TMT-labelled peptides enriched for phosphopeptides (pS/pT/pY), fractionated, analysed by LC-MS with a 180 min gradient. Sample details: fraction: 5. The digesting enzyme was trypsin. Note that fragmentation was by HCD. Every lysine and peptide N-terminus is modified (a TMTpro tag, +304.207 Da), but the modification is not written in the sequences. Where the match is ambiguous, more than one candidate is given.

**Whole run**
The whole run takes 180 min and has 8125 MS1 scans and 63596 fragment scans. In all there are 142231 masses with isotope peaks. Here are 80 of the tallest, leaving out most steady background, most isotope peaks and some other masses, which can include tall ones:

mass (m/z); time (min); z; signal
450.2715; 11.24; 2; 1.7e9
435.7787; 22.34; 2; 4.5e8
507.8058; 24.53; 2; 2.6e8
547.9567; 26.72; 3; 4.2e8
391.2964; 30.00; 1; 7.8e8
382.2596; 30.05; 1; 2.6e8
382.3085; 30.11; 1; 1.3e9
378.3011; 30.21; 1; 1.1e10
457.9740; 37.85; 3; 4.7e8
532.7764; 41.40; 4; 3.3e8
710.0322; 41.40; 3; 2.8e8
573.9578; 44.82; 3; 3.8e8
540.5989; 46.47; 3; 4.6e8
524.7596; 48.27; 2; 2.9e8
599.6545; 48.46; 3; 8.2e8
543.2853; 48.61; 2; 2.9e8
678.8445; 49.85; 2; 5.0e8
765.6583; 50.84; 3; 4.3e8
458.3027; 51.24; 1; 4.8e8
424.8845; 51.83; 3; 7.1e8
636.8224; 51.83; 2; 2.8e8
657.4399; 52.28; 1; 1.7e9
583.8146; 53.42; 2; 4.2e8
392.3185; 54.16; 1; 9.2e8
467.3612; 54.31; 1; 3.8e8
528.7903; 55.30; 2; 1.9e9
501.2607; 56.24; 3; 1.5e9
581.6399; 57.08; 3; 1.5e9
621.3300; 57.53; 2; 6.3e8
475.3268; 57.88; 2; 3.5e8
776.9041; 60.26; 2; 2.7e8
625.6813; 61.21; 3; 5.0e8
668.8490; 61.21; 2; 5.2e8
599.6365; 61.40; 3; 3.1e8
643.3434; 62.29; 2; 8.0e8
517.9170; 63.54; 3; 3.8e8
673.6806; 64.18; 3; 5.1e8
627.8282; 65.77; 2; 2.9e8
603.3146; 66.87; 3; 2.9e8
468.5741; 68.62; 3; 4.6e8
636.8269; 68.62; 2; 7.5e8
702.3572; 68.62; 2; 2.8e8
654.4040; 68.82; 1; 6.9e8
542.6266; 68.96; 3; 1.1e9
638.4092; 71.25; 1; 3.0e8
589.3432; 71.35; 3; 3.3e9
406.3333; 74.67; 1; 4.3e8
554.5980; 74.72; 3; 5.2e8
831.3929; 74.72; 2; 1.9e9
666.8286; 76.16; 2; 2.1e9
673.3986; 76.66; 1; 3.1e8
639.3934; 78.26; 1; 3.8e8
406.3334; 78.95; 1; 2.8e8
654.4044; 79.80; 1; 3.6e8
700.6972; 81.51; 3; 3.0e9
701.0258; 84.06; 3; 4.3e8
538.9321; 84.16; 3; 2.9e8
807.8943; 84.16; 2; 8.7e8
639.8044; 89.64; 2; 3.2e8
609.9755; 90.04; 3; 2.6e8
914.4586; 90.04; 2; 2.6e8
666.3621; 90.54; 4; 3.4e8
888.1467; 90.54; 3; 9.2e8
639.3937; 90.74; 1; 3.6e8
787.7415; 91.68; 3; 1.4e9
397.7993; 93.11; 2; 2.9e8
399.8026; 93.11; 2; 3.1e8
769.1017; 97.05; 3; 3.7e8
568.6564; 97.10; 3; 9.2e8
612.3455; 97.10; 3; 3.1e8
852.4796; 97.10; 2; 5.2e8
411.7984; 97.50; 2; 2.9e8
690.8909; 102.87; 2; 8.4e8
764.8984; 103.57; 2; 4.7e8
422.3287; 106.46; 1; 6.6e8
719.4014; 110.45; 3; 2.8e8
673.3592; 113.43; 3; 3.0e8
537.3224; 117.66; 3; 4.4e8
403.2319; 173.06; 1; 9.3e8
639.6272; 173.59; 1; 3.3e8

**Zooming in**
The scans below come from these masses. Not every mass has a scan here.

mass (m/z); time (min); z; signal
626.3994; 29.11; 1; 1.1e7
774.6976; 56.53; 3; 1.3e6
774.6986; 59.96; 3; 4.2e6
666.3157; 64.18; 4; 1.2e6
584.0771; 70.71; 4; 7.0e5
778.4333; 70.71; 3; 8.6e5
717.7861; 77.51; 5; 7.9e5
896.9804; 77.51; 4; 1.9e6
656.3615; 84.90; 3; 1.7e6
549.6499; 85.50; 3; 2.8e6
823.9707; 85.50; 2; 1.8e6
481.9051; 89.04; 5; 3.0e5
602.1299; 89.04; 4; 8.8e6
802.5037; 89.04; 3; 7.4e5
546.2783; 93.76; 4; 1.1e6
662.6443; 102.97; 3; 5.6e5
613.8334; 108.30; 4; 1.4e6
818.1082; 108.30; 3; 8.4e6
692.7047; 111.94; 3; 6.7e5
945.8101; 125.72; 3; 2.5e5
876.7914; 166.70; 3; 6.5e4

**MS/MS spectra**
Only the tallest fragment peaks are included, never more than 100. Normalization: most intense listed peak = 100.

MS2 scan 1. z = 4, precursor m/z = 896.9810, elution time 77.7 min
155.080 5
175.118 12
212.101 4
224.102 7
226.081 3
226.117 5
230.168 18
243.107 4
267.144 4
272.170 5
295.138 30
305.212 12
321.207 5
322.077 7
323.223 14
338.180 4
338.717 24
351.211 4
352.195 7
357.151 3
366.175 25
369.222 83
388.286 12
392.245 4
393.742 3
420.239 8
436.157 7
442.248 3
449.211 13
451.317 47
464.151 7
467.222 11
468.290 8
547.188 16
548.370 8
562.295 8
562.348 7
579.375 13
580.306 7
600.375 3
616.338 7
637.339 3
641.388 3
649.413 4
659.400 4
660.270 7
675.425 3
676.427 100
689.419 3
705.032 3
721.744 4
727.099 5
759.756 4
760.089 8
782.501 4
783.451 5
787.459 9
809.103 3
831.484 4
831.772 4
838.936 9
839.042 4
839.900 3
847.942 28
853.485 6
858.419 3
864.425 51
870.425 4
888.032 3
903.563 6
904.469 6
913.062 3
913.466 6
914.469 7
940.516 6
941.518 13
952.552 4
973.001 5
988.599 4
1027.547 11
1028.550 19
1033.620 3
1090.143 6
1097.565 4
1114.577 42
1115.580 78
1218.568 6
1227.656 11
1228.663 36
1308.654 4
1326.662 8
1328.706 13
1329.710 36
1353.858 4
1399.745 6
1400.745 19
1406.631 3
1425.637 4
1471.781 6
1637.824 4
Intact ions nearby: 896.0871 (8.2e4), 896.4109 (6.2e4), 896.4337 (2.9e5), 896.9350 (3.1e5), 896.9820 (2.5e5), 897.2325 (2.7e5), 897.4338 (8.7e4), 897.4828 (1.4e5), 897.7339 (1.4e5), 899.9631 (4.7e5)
Potential peptides:
  DKKS(+79.97)PLIESTANM(+15.99)ENNQPQK 0.95
Annotation:
whole tag	305.212
y3²⁺	338.717
internal-NNQ	357.151
a1	392.245
b1	420.239
y1	451.317
y2-NH3	562.348
y2	579.375
y3-NH3	659.400
y3	676.427
b11³⁺	721.744
b12³⁺	759.756
b12³⁺ iso1	760.089
b6-H3PO4²⁺	782.501
y4-NH3	787.459
b6²⁺	831.484
b7-H3PO4²⁺	839.042
b7²⁺	888.032
b8-H3PO4²⁺	903.563
b8²⁺	952.552
b12-H3PO4²⁺	1090.143
y8	1308.654
b4-H3PO4	1353.858

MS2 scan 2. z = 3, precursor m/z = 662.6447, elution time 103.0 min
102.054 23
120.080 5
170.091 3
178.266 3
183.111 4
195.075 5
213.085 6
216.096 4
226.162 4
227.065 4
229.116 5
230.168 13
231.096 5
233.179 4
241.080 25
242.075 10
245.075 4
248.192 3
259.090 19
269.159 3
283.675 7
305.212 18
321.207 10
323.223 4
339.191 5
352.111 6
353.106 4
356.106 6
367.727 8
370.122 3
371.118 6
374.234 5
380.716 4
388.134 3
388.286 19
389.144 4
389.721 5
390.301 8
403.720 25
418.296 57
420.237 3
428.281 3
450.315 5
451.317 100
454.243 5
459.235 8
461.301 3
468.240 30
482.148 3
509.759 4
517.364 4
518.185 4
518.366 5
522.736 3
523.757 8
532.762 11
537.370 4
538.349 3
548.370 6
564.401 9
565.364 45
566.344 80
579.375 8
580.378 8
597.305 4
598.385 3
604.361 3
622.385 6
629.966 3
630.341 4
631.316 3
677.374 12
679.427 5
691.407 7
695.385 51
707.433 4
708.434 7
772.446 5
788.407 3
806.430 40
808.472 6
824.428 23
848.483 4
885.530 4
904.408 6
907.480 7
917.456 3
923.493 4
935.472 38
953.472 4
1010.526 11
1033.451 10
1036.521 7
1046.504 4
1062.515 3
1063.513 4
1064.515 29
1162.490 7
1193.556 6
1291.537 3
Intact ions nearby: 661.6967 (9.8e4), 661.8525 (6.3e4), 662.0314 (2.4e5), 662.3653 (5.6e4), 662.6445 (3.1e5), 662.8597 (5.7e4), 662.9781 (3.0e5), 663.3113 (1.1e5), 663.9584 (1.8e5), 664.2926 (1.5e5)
Potential peptides:
  LFGS(+79.97)DEEEEDK 0.99
Annotation:
imm E	102.054
imm F	120.080
y1²⁺	226.162
internal-DE-H2O	227.065
internal-EE-CO	231.096
internal-EE-H2O	241.080
internal-DE	245.075
internal-EE	259.090
y2²⁺	283.675
whole tag	305.212
y3-H2O²⁺	339.191
internal-EEE-H2O	370.122
internal-EEE	388.134
a1	390.301
b1	418.296
y1	451.317
a2	537.370
b2	565.364
y2	566.344
b3	622.385
y3-H2O	677.374
b4-H3PO4	691.407
y3	695.385
b5-H3PO4	806.430
y4	824.428
b5	904.408
b6-H3PO4	935.472
y5	953.472
b6	1033.451
b7-H3PO4	1064.515
b7	1162.490
b8-H3PO4	1193.556
b8	1291.537

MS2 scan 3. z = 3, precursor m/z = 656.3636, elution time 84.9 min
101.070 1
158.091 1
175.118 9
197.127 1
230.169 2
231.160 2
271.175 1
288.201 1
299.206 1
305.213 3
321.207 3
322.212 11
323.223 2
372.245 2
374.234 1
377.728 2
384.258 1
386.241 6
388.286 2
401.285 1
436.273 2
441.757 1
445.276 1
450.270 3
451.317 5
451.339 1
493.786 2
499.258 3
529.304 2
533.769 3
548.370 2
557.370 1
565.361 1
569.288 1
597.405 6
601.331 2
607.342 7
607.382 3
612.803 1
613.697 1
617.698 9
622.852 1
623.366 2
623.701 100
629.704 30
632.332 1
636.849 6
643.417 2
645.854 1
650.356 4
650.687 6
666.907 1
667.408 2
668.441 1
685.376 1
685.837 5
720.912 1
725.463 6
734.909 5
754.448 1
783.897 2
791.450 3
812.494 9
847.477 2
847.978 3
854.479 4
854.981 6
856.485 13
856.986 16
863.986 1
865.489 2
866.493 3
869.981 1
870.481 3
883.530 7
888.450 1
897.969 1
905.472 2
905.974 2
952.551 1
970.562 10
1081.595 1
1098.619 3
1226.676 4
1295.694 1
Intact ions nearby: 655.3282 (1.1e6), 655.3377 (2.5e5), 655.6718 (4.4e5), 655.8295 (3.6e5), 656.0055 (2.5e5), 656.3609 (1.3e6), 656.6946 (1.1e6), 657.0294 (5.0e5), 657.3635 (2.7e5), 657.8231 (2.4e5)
Potential peptides:
  RLS(+79.97)QQSASGAPVLLR 0.99
Annotation:
imm Q	101.070
y1-NH3	158.091
y1	175.118
internal-PV	197.127
b1²⁺	231.160
y2-NH3	271.175
y2	288.201
y5²⁺	299.206
whole tag	305.213
b3-H3PO4²⁺	322.212
y3-NH3	384.258
b4-H3PO4²⁺	386.241
y3	401.285
b5-H3PO4²⁺	450.270
b6-H3PO4²⁺	493.786
b5²⁺	499.258
b7-H3PO4²⁺	529.304
b6-H2O²⁺	533.769
b2-NH3	557.370
b7-H2O²⁺	569.288
y5	597.405
b9-H3PO4²⁺	601.331
b8-H2O²⁺	612.803
p-H3PO4³⁺	623.701
b10-H3PO4²⁺	636.849
b3-H3PO4	643.417
p-H2O³⁺	650.356
p-NH3³⁺	650.687
y6	668.441
b11-H3PO4²⁺	685.376
b10²⁺	685.837
y7	725.463
b12-H3PO4²⁺	734.909
b12²⁺	783.897
b13-H3PO4²⁺	791.450
y8	812.494
y9	883.530
y10-H2O	952.551
y10	970.562
y11-NH3	1081.595
y11	1098.619
y12	1226.676
y13-H3PO4	1295.694

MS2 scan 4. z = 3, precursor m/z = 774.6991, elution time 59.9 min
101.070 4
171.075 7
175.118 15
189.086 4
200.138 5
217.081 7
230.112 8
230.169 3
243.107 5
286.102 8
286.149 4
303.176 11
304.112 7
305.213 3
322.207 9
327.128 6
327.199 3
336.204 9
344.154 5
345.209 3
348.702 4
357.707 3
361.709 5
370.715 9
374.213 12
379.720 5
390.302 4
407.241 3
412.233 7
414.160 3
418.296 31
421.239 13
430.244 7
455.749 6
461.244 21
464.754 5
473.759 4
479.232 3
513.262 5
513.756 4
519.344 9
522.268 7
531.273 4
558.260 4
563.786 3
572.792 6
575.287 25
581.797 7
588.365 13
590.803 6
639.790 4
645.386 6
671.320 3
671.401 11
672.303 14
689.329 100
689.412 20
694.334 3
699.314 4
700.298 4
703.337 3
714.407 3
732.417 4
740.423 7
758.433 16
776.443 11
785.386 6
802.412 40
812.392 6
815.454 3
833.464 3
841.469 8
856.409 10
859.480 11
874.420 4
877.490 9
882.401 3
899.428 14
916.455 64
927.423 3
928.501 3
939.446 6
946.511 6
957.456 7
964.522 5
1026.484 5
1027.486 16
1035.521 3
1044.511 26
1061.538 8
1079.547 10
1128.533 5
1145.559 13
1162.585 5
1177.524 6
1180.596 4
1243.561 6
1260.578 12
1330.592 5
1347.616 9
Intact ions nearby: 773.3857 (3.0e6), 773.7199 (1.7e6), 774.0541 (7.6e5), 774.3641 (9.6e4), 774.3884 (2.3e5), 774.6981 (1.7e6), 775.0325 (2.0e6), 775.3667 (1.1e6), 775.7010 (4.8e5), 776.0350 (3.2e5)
Potential peptides:
  LTS(+79.97)TSTSDTQNINNSAQR 0.90
  LTST(+79.97)STSDTQNINNSAQR 0.10
The site of the modification is ambiguous.
Annotation, taking the likeliest candidate:
imm Q	101.070
internal-TS-H2O	171.075
y1	175.118
internal-TS	189.086
internal-DT	217.081
internal-TQ	230.112
internal-QN	243.107
internal-TSD-H2O	286.102
y2-NH3	286.149
y2	303.176
internal-TSD	304.112
whole tag	305.213
internal-TQN	344.154
y3	374.213
a1	390.302
b1	418.296
y4	461.244
y9-H2O²⁺	513.756
b2	519.344
y5-NH3	558.260
y5	575.287
b3-H3PO4	588.365
y6-H2O	671.320
y6-NH3	672.303
y6	689.329
b4-H3PO4	689.412
b5-H3PO4	776.443
y7-NH3	785.386
y7	802.412
b5-H2O	856.409
b5	874.420
b6-H3PO4	877.490
y8-NH3	899.428
y8	916.455
b6-H2O	957.456
b7-H3PO4	964.522
y9-NH3	1027.486
y9	1044.511
b8-H3PO4	1079.547
y10-NH3	1128.533
y10	1145.559
b8	1177.524
b9-H3PO4	1180.596
y11-NH3	1243.561
y11	1260.578
y12-NH3	1330.592
y12	1347.616

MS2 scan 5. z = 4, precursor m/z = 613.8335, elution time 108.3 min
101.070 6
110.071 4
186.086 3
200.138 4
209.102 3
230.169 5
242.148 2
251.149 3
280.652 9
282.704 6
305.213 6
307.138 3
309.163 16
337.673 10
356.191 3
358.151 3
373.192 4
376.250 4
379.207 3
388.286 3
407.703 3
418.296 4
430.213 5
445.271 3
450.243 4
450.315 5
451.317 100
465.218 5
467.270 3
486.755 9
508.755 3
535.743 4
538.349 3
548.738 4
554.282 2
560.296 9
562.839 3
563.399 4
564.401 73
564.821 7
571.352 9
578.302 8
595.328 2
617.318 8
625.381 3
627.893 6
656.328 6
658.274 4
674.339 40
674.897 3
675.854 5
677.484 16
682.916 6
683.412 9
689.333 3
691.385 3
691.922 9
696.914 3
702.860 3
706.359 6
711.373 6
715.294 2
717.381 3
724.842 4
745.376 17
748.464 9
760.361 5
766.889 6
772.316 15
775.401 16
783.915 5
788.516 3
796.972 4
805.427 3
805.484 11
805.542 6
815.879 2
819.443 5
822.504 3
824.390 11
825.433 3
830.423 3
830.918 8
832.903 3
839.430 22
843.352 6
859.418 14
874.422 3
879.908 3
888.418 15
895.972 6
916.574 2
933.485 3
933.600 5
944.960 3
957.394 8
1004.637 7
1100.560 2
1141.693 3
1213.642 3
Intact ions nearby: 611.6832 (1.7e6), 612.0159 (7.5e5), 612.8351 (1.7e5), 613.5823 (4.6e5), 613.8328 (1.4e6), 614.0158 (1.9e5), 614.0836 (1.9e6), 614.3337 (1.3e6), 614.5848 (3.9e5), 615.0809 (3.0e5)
Potential peptides:
  AS(+79.97)DGGANIQLHAQQLLK 0.98
Annotation:
imm Q	101.070
imm H	110.071
internal-AN	186.086
internal-HA	209.102
internal-IQ	242.148
internal-LH	251.149
y2²⁺	282.704
whole tag	305.213
internal-NIQ	356.191
b1	376.250
internal-QLH	379.207
b2-H3PO4	445.271
internal-QLHA	450.243
y1	451.317
internal-HAQQ	465.218
b3-H3PO4	560.296
y7-NH3²⁺	562.839
y2	564.401
y7²⁺	571.352
b4-H3PO4	617.318
y8²⁺	627.893
b3	658.274
b5-H3PO4	674.339
b11-H3PO4²⁺	675.854
y3	677.484
y9-NH3²⁺	683.412
y9²⁺	691.922
b12-H3PO4²⁺	711.373
b4	715.294
b11²⁺	724.842
b6-H3PO4	745.376
y10²⁺	748.464
b12²⁺	760.361
b5	772.316
b13-H3PO4²⁺	775.401
y4-NH3	788.516
y11-NH3²⁺	796.972
y11²⁺	805.484
y4	805.542
b13-NH3²⁺	815.879
b13²⁺	824.390
b14-H3PO4²⁺	839.430
b6	843.352
b7-H3PO4	859.418
b14-NH3²⁺	879.908
b14²⁺	888.418
b15-H3PO4²⁺	895.972
y5-NH3	916.574
y5	933.600
b15²⁺	944.960
b7	957.394
y6	1004.637
b9-H3PO4	1100.560
y7	1141.693
b10-H3PO4	1213.642

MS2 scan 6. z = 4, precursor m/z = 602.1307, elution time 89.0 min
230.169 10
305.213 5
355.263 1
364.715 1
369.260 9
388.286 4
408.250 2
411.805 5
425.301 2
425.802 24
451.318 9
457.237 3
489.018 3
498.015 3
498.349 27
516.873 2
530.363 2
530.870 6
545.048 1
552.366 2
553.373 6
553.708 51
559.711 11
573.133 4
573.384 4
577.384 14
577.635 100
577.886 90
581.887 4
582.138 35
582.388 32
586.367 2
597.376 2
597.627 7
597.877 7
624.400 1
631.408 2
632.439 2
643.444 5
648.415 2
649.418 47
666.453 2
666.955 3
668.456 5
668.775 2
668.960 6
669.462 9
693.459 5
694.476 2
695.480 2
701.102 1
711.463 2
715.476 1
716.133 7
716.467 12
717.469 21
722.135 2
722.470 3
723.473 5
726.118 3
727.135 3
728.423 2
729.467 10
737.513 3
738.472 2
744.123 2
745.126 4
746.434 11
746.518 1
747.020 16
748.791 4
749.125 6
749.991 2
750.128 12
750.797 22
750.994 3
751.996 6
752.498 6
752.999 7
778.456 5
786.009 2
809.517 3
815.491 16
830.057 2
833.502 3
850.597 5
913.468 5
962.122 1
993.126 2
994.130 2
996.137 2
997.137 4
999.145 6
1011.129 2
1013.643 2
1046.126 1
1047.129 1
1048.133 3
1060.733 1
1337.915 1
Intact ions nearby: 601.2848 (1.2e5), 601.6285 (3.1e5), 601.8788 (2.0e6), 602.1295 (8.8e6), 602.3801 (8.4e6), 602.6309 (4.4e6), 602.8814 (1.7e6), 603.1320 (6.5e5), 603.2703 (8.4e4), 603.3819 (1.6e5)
Potential peptides:
  KIPLKPS(+79.97)PTK 0.99
Annotation:
whole tag	305.213
b1²⁺	369.260
y5-H3PO4²⁺	408.250
b2²⁺	425.802
y1	451.318
y5²⁺	457.237
b5³⁺	498.349
b4²⁺	530.870
y2	552.366
p-H3PO4⁴⁺	577.635
p-H3PO4⁴⁺ iso1	577.886
b7³⁺	586.367
p-H2O⁴⁺	597.627
p-NH3⁴⁺	597.877
y6-H3PO4²⁺	624.400
y3-H2O	631.408
internal-PLK	643.444
y3	649.418
y8-H3PO4²⁺	729.467
b1	737.513
b5²⁺	747.020
y8²⁺	778.456
y9-H3PO4²⁺	786.009
y5-H3PO4	815.491
b7-H3PO4²⁺	830.057
b2	850.597
y5	913.468
b4	1060.733

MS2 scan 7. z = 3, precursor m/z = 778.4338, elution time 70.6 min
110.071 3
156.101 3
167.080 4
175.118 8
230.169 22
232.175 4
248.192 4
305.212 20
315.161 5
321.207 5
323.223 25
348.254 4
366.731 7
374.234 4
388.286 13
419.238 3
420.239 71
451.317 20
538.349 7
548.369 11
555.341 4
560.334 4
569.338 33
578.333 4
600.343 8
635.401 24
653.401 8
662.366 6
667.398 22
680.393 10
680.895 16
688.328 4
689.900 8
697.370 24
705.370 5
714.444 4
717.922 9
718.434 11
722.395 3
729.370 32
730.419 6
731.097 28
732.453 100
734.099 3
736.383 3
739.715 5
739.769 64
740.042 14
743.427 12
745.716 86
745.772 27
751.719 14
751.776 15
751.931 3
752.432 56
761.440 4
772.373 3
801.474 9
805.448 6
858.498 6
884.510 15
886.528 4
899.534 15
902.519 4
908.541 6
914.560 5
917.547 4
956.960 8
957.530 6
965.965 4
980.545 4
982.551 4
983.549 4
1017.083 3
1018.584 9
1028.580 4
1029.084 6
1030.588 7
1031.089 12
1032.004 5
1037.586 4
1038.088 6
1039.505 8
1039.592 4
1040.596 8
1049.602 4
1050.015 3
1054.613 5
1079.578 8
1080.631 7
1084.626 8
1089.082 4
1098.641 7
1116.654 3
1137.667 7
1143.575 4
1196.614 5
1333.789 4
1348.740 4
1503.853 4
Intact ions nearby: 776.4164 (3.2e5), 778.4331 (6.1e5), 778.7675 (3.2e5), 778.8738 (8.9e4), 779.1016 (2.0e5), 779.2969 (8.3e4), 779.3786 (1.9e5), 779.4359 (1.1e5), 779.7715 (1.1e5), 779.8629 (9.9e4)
Potential peptides:
  DPSTKPVTS(+79.97)PPSK 0.98
Annotation:
whole tag	305.212
y4²⁺	366.731
b1	420.239
y1	451.317
y2	538.349
b5-H2O²⁺	560.334
b5²⁺	569.338
y3	635.401
b7²⁺	667.398
b4	705.370
y4-H2O	714.444
b8²⁺	717.922
internal-PSTK	718.434
y4	732.453
p-H3PO4³⁺	745.772
b9-H3PO4²⁺	752.432
y5-H3PO4	801.474
y6-H3PO4	902.519
y12-H3PO4²⁺	908.541
internal-PSTKPV	914.560
y12²⁺	957.530
y8-H3PO4	1098.641
b5	1137.667
y8	1196.614
b7	1333.789
b9-H3PO4	1503.853

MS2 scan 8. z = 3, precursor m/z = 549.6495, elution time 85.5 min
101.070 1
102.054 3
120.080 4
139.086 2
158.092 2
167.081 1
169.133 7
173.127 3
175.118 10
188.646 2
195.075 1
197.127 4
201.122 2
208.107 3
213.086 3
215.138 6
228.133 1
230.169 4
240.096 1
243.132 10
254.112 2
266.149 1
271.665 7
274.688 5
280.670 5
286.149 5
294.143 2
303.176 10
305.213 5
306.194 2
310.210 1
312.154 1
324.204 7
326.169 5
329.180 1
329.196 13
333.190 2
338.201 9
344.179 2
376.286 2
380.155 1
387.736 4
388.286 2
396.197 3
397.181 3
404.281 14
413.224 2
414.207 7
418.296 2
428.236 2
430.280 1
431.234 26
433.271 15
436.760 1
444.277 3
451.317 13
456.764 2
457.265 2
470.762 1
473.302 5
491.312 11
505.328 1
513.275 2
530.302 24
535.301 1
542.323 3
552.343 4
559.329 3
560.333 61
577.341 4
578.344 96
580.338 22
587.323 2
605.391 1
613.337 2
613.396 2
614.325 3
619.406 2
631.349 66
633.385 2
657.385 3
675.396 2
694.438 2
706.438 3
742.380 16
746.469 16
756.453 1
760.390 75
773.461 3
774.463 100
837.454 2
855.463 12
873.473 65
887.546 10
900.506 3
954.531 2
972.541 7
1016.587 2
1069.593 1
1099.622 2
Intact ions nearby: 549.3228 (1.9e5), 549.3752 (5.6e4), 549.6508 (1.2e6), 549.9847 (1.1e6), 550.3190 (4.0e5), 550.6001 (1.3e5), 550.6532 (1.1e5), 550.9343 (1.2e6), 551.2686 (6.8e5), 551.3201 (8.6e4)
Potential peptides:
  VSSPVLETVQQR 0.99
Annotation:
imm Q	101.070
imm E	102.054
y1-NH3	158.092
internal-PV-CO	169.133
internal-TV-CO	173.127
y1	175.118
internal-PV	197.127
internal-TV	201.122
internal-LE-CO	215.138
internal-VQ	228.133
internal-LE	243.132
y2-NH3	286.149
y2	303.176
whole tag	305.213
internal-PVL	310.210
internal-LET-H2O	326.169
internal-TVQ	329.180
internal-LET	344.179
a1	376.286
b1	404.281
y3-H2O	413.224
y3-NH3	414.207
y7-H2O²⁺	428.236
y3	431.234
b2-H2O	473.302
b2	491.312
y4-NH3	513.275
y4	530.302
y9²⁺	535.301
b3-H2O	560.333
b3	578.344
y5-H2O	613.337
y5-NH3	614.325
y5	631.349
b4-H2O	657.385
b4	675.396
y6-H2O	742.380
a5	746.469
b5-H2O	756.453
y6	760.390
b5	774.463
y7-H2O	855.463
y7	873.473
b6	887.546
y8-H2O	954.531
y8	972.541
b7	1016.587
y9	1069.593
b8-H2O	1099.622

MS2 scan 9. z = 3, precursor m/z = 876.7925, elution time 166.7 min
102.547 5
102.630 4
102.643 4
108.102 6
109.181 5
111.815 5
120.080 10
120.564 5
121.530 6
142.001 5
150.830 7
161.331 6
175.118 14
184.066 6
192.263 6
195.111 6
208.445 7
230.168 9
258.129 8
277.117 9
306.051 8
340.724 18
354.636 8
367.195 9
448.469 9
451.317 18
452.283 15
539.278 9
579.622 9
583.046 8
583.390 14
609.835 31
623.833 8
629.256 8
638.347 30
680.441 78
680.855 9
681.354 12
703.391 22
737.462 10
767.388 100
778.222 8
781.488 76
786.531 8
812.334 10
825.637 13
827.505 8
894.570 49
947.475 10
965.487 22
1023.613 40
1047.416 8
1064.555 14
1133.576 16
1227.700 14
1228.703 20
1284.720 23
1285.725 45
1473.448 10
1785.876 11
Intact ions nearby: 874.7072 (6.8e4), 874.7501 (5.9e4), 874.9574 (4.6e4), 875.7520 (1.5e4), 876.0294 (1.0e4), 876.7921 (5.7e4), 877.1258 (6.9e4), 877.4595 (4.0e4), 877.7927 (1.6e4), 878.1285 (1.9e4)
Potential peptides:
  M(+15.99)SVQ(+0.98)PT(+79.97)VSLGGFEITPPVVLR 0.90
Annotation:
imm F	120.080
y1	175.118
internal-PP	195.111
internal-FE	277.117
y6²⁺	340.724
b2	539.278
y5	583.390
b3	638.347
y6	680.441
b4-CH4SO	703.391
b4	767.388
y7	781.488
y8	894.570
b6-H3PO4	947.475
y9	1023.613
b8-H3PO4	1133.576
y11	1227.700
y11 iso1	1228.703
y12	1284.720

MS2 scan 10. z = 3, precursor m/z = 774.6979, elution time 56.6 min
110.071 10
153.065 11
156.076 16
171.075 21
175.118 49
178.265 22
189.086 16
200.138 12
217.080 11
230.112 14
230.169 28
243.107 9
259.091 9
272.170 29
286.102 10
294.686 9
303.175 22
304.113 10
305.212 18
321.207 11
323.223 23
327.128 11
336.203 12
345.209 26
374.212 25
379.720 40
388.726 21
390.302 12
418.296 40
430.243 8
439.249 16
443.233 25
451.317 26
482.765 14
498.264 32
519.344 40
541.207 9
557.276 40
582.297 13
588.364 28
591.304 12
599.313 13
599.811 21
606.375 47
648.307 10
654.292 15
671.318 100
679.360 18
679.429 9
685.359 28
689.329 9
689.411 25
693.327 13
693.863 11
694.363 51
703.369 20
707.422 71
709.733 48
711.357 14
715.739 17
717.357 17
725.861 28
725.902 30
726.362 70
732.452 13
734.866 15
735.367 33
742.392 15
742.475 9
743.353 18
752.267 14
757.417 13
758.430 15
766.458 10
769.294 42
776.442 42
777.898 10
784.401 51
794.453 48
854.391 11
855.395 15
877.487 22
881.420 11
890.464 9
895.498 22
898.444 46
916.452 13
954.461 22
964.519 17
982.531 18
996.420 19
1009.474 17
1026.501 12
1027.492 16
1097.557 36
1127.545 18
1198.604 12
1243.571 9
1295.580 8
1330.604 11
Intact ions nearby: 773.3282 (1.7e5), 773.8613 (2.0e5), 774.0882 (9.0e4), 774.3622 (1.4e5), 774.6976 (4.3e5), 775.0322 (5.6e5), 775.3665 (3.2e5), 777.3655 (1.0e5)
The same precursor as scan 4, but 3 min earlier. A modification may sit on another residue here, which would move the fragments between the two sites. The peaks in common include scan 4's b1, b2, y1, y2 and y3.
Potential peptides:
  LTSTSTSDTQNINNS(+79.97)AQR 0.99
Annotation:
internal-TS-H2O	171.075
y1	175.118
internal-TS	189.086
internal-DT	217.080
internal-TQ	230.112
internal-QN	243.107
internal-TSD-H2O	286.102
y2	303.175
internal-TSD	304.113
whole tag	305.212
y3	374.212
a1	390.302
b1	418.296
y4-H3PO4	443.233
b2	519.344
y4	541.207
y5-H3PO4	557.276
b3-H2O	588.364
b3	606.375
y6-H3PO4	671.318
a4	679.429
b4-H2O	689.411
b4	707.422
y6-NH3	752.267
a5	766.458
y6	769.294
b5-H2O	776.442
y7-H3PO4	784.401
b5	794.453
b6-H2O	877.487
b6	895.498
y8-H3PO4	898.444
b7-H2O	964.519
b7	982.531
y8	996.420
y9-H3PO4	1026.501
b8	1097.557
y10-H3PO4	1127.545
b9	1198.604

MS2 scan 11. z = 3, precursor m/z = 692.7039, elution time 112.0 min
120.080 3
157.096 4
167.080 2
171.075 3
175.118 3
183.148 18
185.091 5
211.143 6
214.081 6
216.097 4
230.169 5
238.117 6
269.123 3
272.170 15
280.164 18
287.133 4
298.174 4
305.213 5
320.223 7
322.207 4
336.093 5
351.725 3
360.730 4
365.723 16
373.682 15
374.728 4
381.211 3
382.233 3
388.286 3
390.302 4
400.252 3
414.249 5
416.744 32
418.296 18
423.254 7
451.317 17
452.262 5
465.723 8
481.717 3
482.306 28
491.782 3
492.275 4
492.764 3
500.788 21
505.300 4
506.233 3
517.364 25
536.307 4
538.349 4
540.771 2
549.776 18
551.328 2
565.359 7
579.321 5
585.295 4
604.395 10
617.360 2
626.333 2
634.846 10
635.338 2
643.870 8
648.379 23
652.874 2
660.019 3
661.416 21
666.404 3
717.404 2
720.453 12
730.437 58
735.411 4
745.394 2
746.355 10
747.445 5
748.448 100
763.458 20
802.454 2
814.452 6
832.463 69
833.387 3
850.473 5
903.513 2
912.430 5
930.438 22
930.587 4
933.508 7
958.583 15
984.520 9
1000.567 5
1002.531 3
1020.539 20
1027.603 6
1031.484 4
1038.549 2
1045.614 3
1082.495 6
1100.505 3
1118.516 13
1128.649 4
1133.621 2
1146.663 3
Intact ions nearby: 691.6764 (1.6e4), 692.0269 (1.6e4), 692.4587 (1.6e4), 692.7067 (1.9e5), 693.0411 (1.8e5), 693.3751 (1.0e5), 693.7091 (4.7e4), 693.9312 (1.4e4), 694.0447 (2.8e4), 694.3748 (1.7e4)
Potential peptides:
  IVSGSPISTPSPS(+79.97)PLPR 0.99
Annotation:
internal-SP-CO	157.096
internal-SP-H2O	167.080
y1	175.118
internal-PI-CO	183.148
internal-SP	185.091
internal-PI	211.143
y2	272.170
internal-SPI-H2O	280.164
internal-SPI	298.174
whole tag	305.213
y6²⁺	373.682
a1	390.302
b1	418.296
y8²⁺	465.723
y4	482.306
b2	517.364
y5-H3PO4	551.328
b3	604.395
y6-H3PO4	648.379
b4	661.416
a5	720.453
b5-H2O	730.437
y7-H3PO4	735.411
y6	746.355
b5	748.448
y8-H3PO4	832.463
y7	833.387
y8-H2O	912.430
y8	930.438
a7	930.587
y9-H3PO4	933.508
b7	958.583
y10-H3PO4	1020.539
b8-H2O	1027.603
y9	1031.484
p²⁺	1038.549
b8	1045.614
y10-H2O	1100.505
y10	1118.516
b9-H2O	1128.649
y11-H3PO4	1133.621
b9	1146.663

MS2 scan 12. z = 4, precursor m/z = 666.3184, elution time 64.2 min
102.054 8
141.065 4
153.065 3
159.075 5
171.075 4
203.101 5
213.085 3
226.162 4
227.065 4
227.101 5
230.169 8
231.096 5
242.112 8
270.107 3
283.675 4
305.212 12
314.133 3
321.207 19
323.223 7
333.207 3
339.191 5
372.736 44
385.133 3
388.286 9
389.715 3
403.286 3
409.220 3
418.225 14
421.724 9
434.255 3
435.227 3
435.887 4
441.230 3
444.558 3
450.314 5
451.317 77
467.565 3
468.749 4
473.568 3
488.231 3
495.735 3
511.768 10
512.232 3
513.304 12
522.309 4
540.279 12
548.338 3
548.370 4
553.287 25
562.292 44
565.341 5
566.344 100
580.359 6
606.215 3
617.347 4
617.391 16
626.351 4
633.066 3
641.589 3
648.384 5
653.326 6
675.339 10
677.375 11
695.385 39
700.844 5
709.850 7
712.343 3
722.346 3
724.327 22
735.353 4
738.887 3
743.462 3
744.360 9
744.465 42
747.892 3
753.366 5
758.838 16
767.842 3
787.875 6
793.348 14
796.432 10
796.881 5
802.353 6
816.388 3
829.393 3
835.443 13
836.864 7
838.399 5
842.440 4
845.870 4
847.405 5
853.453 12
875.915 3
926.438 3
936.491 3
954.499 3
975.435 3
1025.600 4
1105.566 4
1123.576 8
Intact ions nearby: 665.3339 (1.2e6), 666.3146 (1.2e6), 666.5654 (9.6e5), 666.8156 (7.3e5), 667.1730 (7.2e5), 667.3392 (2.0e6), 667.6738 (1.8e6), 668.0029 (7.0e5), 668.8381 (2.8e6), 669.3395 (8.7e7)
Potential peptides:
  SRLT(+79.97)PT(+79.97)TPESSSTGTEDK 0.55
  SRLT(+79.97)PTT(+79.97)PESSSTGTEDK 0.25
  S(+79.97)RLTPT(+79.97)TPESSSTGTEDK 0.10
  S(+79.97)RLTPTT(+79.97)PESSSTGTEDK 0.05
The site of the modification is ambiguous.
Annotation, taking the likeliest candidate:
imm E	102.054
internal-TG-H2O	141.065
internal-TG	159.075
internal-TE-CO	203.101
internal-TE-H2O	213.085
y1²⁺	226.162
internal-PE	227.101
internal-TE	231.096
y2²⁺	283.675
whole tag	305.212
internal-PES	314.133
y3-H2O²⁺	339.191
b4-H3PO4²⁺	372.736
y4-H2O²⁺	389.715
y5-H2O²⁺	418.225
b4²⁺	421.724
y1	451.317
y6-H2O²⁺	468.749
b6-H3PO4²⁺	511.768
b2	548.338
b7-H3PO4²⁺	562.292
y2	566.344
internal-PT(+79.97)TPE	606.215
b9-H3PO4²⁺	675.339
y3-H2O	677.375
y3	695.385
y11-H2O²⁺	712.343
b9²⁺	724.327
b4-H3PO4	744.465
b10-H2O²⁺	758.838
b10²⁺	767.842
y4	796.432
b11-H2O²⁺	802.353
y5-H2O	835.443
b4	842.440
b12-H2O²⁺	845.870
y5	853.453
y6-H2O	936.491
y6	954.499
b15-H2O²⁺	975.435
b7-H3PO4	1123.576

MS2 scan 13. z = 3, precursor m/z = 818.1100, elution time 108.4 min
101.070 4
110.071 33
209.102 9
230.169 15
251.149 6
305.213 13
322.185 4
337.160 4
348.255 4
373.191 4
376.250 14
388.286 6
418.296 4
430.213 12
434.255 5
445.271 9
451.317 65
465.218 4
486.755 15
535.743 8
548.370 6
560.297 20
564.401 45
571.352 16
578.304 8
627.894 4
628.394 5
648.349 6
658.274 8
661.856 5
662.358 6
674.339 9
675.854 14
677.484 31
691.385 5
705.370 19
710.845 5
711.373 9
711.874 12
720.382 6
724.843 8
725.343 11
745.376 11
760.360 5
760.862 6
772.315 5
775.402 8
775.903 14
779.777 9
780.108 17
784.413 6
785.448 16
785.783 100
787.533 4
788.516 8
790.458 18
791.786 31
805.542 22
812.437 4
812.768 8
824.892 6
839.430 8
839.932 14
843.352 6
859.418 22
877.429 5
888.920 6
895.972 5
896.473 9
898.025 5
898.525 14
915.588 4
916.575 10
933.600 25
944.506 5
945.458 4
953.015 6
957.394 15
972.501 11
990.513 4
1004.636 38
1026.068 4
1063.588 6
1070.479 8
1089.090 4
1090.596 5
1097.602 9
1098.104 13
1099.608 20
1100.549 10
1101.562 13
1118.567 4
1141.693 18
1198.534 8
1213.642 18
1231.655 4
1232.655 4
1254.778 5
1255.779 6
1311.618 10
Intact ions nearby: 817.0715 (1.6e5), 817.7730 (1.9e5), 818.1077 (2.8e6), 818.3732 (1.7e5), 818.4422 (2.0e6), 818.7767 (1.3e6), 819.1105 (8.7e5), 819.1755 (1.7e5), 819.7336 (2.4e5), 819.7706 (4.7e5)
Same neutral mass as scan 5, in a different charge state and at about the same time. Shared peaks include scan 5's y2, y3, y4, y5, y6, y7, y7²⁺ and y8²⁺.
Potential peptides:
  AS(+79.97)DGGANIQLHAQQLLK 0.98
Annotation:
imm Q	101.070
imm H	110.071
internal-HA	209.102
internal-LH	251.149
whole tag	305.213
internal-LHA	322.185
internal-HAQ	337.160
a1	348.255
b1	376.250
b2-H3PO4	445.271
y1	451.317
internal-HAQQ	465.218
b3-H3PO4	560.297
y2	564.401
y7²⁺	571.352
y8²⁺	627.894
y8²⁺ iso1	628.394
b3	658.274
b5-H3PO4	674.339
b11-H3PO4²⁺	675.854
y3	677.484
b12-H3PO4²⁺	711.373
b12-H3PO4²⁺ iso1	711.874
b11²⁺	724.843
b11²⁺ iso1	725.343
b6-H3PO4	745.376
b12²⁺	760.360
b12²⁺ iso1	760.862
b5	772.315
b13-H3PO4²⁺	775.402
b13-H3PO4²⁺ iso1	775.903
p-H3PO4³⁺	785.448
y4-H2O	787.533
y4-NH3	788.516
y4	805.542
p-NH3³⁺	812.437
p-NH3³⁺ iso1	812.768
b14-H3PO4²⁺	839.430
b14-H3PO4²⁺ iso1	839.932
b6	843.352
b7-H3PO4	859.418
b15-H3PO4²⁺	895.972
b15-H3PO4²⁺ iso1	896.473
y14²⁺	898.025
y5-NH3	916.575
y5	933.600
b7	957.394
b8-H3PO4	972.501
y6	1004.636
b8	1070.479
y7	1141.693
b9	1198.534
b10-H3PO4	1213.642
y8	1254.778
y8 iso1	1255.779
b10	1311.618

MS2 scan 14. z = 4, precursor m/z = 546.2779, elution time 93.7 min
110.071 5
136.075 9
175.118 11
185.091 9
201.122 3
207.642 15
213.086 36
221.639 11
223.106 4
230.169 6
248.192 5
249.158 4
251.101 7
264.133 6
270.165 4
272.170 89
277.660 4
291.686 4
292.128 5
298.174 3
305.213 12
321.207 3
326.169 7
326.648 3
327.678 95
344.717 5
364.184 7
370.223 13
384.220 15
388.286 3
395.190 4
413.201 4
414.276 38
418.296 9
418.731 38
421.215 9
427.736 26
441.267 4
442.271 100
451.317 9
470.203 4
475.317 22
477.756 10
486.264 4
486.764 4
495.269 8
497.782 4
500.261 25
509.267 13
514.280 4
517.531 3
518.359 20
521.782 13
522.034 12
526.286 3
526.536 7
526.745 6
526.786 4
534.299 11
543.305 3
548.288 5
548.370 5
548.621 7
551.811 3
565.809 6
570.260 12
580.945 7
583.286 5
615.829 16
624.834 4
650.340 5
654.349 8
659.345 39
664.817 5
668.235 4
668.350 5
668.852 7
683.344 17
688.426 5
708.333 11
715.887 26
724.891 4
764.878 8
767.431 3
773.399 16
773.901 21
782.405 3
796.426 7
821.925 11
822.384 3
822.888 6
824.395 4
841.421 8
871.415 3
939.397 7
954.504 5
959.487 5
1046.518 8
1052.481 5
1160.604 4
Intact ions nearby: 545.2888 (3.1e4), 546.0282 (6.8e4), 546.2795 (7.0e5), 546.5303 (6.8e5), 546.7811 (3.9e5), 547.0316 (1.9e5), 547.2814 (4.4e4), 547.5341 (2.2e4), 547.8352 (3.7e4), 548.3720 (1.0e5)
Potential peptides:
  HPDISYILGTEGRS(+79.97)PR 0.98
Annotation:
imm H	110.071
imm Y	136.075
y1	175.118
internal-PD-CO	185.091
internal-IS	201.122
internal-PD	213.086
b1²⁺	221.639
internal-SY-CO	223.106
internal-SY	251.101
b2²⁺	270.165
y2	272.170
y5-H3PO4²⁺	277.660
whole tag	305.213
internal-PDI	326.169
y5²⁺	326.648
b3²⁺	327.678
internal-ISY	364.184
b4²⁺	384.220
internal-PDIS	413.201
a1	414.276
b5-H2O²⁺	418.731
y8-H3PO4²⁺	421.215
b5²⁺	427.736
b1	442.271
y8²⁺	470.203
y9-H3PO4²⁺	477.756
b6-H2O²⁺	500.261
b6²⁺	509.267
p-H3PO4⁴⁺	521.782
p-H3PO4⁴⁺ iso1	522.034
y9²⁺	526.745
y10-H3PO4²⁺	534.299
b7²⁺	565.809
y15³⁺	580.945
y10²⁺	583.286
y11-H3PO4²⁺	615.829
b3	654.349
y12-H3PO4²⁺	659.345
y11²⁺	664.817
y12²⁺	708.333
y13-H3PO4²⁺	715.887
y13²⁺	764.878
b4	767.431
y14-H3PO4²⁺	773.399
y14-H3PO4²⁺ iso1	773.901
y15-H3PO4²⁺	821.925
y14²⁺	822.384
y14²⁺ iso1	822.888
y8-H3PO4	841.421
y8	939.397
y9-H3PO4	954.504
y9	1052.481

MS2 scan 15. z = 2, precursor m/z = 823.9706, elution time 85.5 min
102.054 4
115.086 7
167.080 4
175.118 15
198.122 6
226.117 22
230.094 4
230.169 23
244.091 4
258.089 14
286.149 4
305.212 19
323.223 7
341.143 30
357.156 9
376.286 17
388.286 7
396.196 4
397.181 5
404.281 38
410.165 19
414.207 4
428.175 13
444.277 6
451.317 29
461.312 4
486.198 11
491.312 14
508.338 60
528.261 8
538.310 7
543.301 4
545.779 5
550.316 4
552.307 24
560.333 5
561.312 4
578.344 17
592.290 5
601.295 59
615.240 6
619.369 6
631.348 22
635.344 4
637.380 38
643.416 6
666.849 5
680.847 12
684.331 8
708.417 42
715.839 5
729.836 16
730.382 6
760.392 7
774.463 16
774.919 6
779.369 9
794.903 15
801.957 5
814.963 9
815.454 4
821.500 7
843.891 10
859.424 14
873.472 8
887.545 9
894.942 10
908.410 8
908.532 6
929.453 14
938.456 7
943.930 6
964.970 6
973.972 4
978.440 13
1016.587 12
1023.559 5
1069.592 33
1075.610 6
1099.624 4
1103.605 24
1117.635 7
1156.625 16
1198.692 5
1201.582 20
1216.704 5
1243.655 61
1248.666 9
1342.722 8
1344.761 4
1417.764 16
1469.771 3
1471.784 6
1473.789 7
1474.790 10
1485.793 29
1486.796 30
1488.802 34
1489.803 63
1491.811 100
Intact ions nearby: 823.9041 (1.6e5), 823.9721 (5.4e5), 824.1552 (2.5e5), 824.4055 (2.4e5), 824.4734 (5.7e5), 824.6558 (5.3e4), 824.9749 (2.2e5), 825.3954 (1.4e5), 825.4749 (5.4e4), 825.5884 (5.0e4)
The same neutral mass as scan 8, at another charge and at about the same time. Recurring here: scan 8's b5, b6, b7, y1, y5, y6, y7 and y9.
Potential peptides:
  VSSPVLETVQQR 0.99
Annotation:
imm E	102.054
y1	175.118
y2-NH3	286.149
whole tag	305.212
a1	376.286
b1	404.281
y3-NH3	414.207
b2	491.312
b3-H2O	560.333
b3	578.344
y5	631.348
y6	760.392
b5	774.463
p-H2O²⁺	814.963
p-NH3²⁺	815.454
y7	873.472
b6	887.545
b7	1016.587
y9	1069.592
b8-H2O	1099.624
b8	1117.635
y10	1156.625
b9-H2O	1198.692
b9	1216.704
y11	1243.655
b10	1344.761

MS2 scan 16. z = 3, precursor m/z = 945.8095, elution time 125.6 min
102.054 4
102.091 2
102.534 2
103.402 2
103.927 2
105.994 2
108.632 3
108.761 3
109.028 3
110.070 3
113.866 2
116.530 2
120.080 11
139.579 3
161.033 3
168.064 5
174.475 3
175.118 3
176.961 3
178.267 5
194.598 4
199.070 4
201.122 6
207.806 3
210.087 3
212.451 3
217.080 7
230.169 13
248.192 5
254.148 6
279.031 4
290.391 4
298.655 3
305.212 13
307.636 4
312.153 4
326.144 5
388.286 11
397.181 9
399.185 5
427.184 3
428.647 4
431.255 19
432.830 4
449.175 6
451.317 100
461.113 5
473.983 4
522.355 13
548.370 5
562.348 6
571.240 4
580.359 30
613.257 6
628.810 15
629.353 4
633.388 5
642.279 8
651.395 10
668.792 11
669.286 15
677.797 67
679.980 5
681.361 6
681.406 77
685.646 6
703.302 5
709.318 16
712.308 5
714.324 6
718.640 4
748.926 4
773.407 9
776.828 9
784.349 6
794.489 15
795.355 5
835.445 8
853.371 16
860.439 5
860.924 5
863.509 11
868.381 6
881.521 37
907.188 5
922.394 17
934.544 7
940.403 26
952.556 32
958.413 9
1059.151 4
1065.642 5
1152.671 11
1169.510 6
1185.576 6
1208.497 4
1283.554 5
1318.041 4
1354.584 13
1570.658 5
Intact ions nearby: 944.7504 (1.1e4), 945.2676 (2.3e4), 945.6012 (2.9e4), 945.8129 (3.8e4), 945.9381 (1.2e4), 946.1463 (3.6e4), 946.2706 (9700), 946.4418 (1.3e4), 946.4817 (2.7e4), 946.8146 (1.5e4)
Potential peptides:
  GS(+79.97)PTGSSPNNASELSLASLTEK 0.98
Annotation:
imm E	102.054
internal-SE-H2O	199.070
internal-LS	201.122
internal-SE	217.080
whole tag	305.212
internal-PNN	326.144
internal-PNNA	397.181
b2-H3PO4	431.255
y1	451.317
y2-H2O	562.348
y2	580.359
internal-PNNASE	613.257
b4-H3PO4	629.353
y3	681.406
b4-H2O	709.318
b6-H3PO4	773.407
b5	784.349
y4	794.489
b6-H2O	853.371
b7-H3PO4	860.439
y5-H2O	863.509
y5	881.521
y6-H2O	934.544
b7-H2O	940.403
y6	952.556
b7	958.413
y7	1065.642
y8	1152.671
b9	1169.510
b10-H3PO4	1185.576
b10	1283.554
b11	1354.584
b13	1570.658

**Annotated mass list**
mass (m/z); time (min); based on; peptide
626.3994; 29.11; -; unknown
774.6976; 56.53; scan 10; LTSTSTSDTQNINNS(+79.97)AQR
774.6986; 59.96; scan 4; LTS(+79.97)TSTSDTQNINNSAQR (site uncertain)
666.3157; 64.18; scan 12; SRLT(+79.97)PT(+79.97)TPESSSTGTEDK (site uncertain)
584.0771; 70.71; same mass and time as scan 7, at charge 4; DPSTKPVTS(+79.97)PPSK
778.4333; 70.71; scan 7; DPSTKPVTS(+79.97)PPSK
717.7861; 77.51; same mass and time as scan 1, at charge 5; DKKS(+79.97)PLIESTANM(+15.99)ENNQPQK
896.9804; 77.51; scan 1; DKKS(+79.97)PLIESTANM(+15.99)ENNQPQK
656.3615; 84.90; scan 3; RLS(+79.97)QQSASGAPVLLR
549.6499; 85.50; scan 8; VSSPVLETVQQR
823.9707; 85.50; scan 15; VSSPVLETVQQR
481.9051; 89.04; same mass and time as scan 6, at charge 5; KIPLKPS(+79.97)PTK
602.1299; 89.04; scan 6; KIPLKPS(+79.97)PTK
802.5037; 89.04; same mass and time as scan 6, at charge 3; KIPLKPS(+79.97)PTK
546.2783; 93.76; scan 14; HPDISYILGTEGRS(+79.97)PR
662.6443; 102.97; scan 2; LFGS(+79.97)DEEEEDK
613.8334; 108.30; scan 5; AS(+79.97)DGGANIQLHAQQLLK
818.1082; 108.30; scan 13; AS(+79.97)DGGANIQLHAQQLLK
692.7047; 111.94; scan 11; IVSGSPISTPSPS(+79.97)PLPR
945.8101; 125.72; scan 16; GS(+79.97)PTGSSPNNASELSLASLTEK
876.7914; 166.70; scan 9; M(+15.99)SVQ(+0.98)PT(+79.97)VSLGGFEITPPVVLR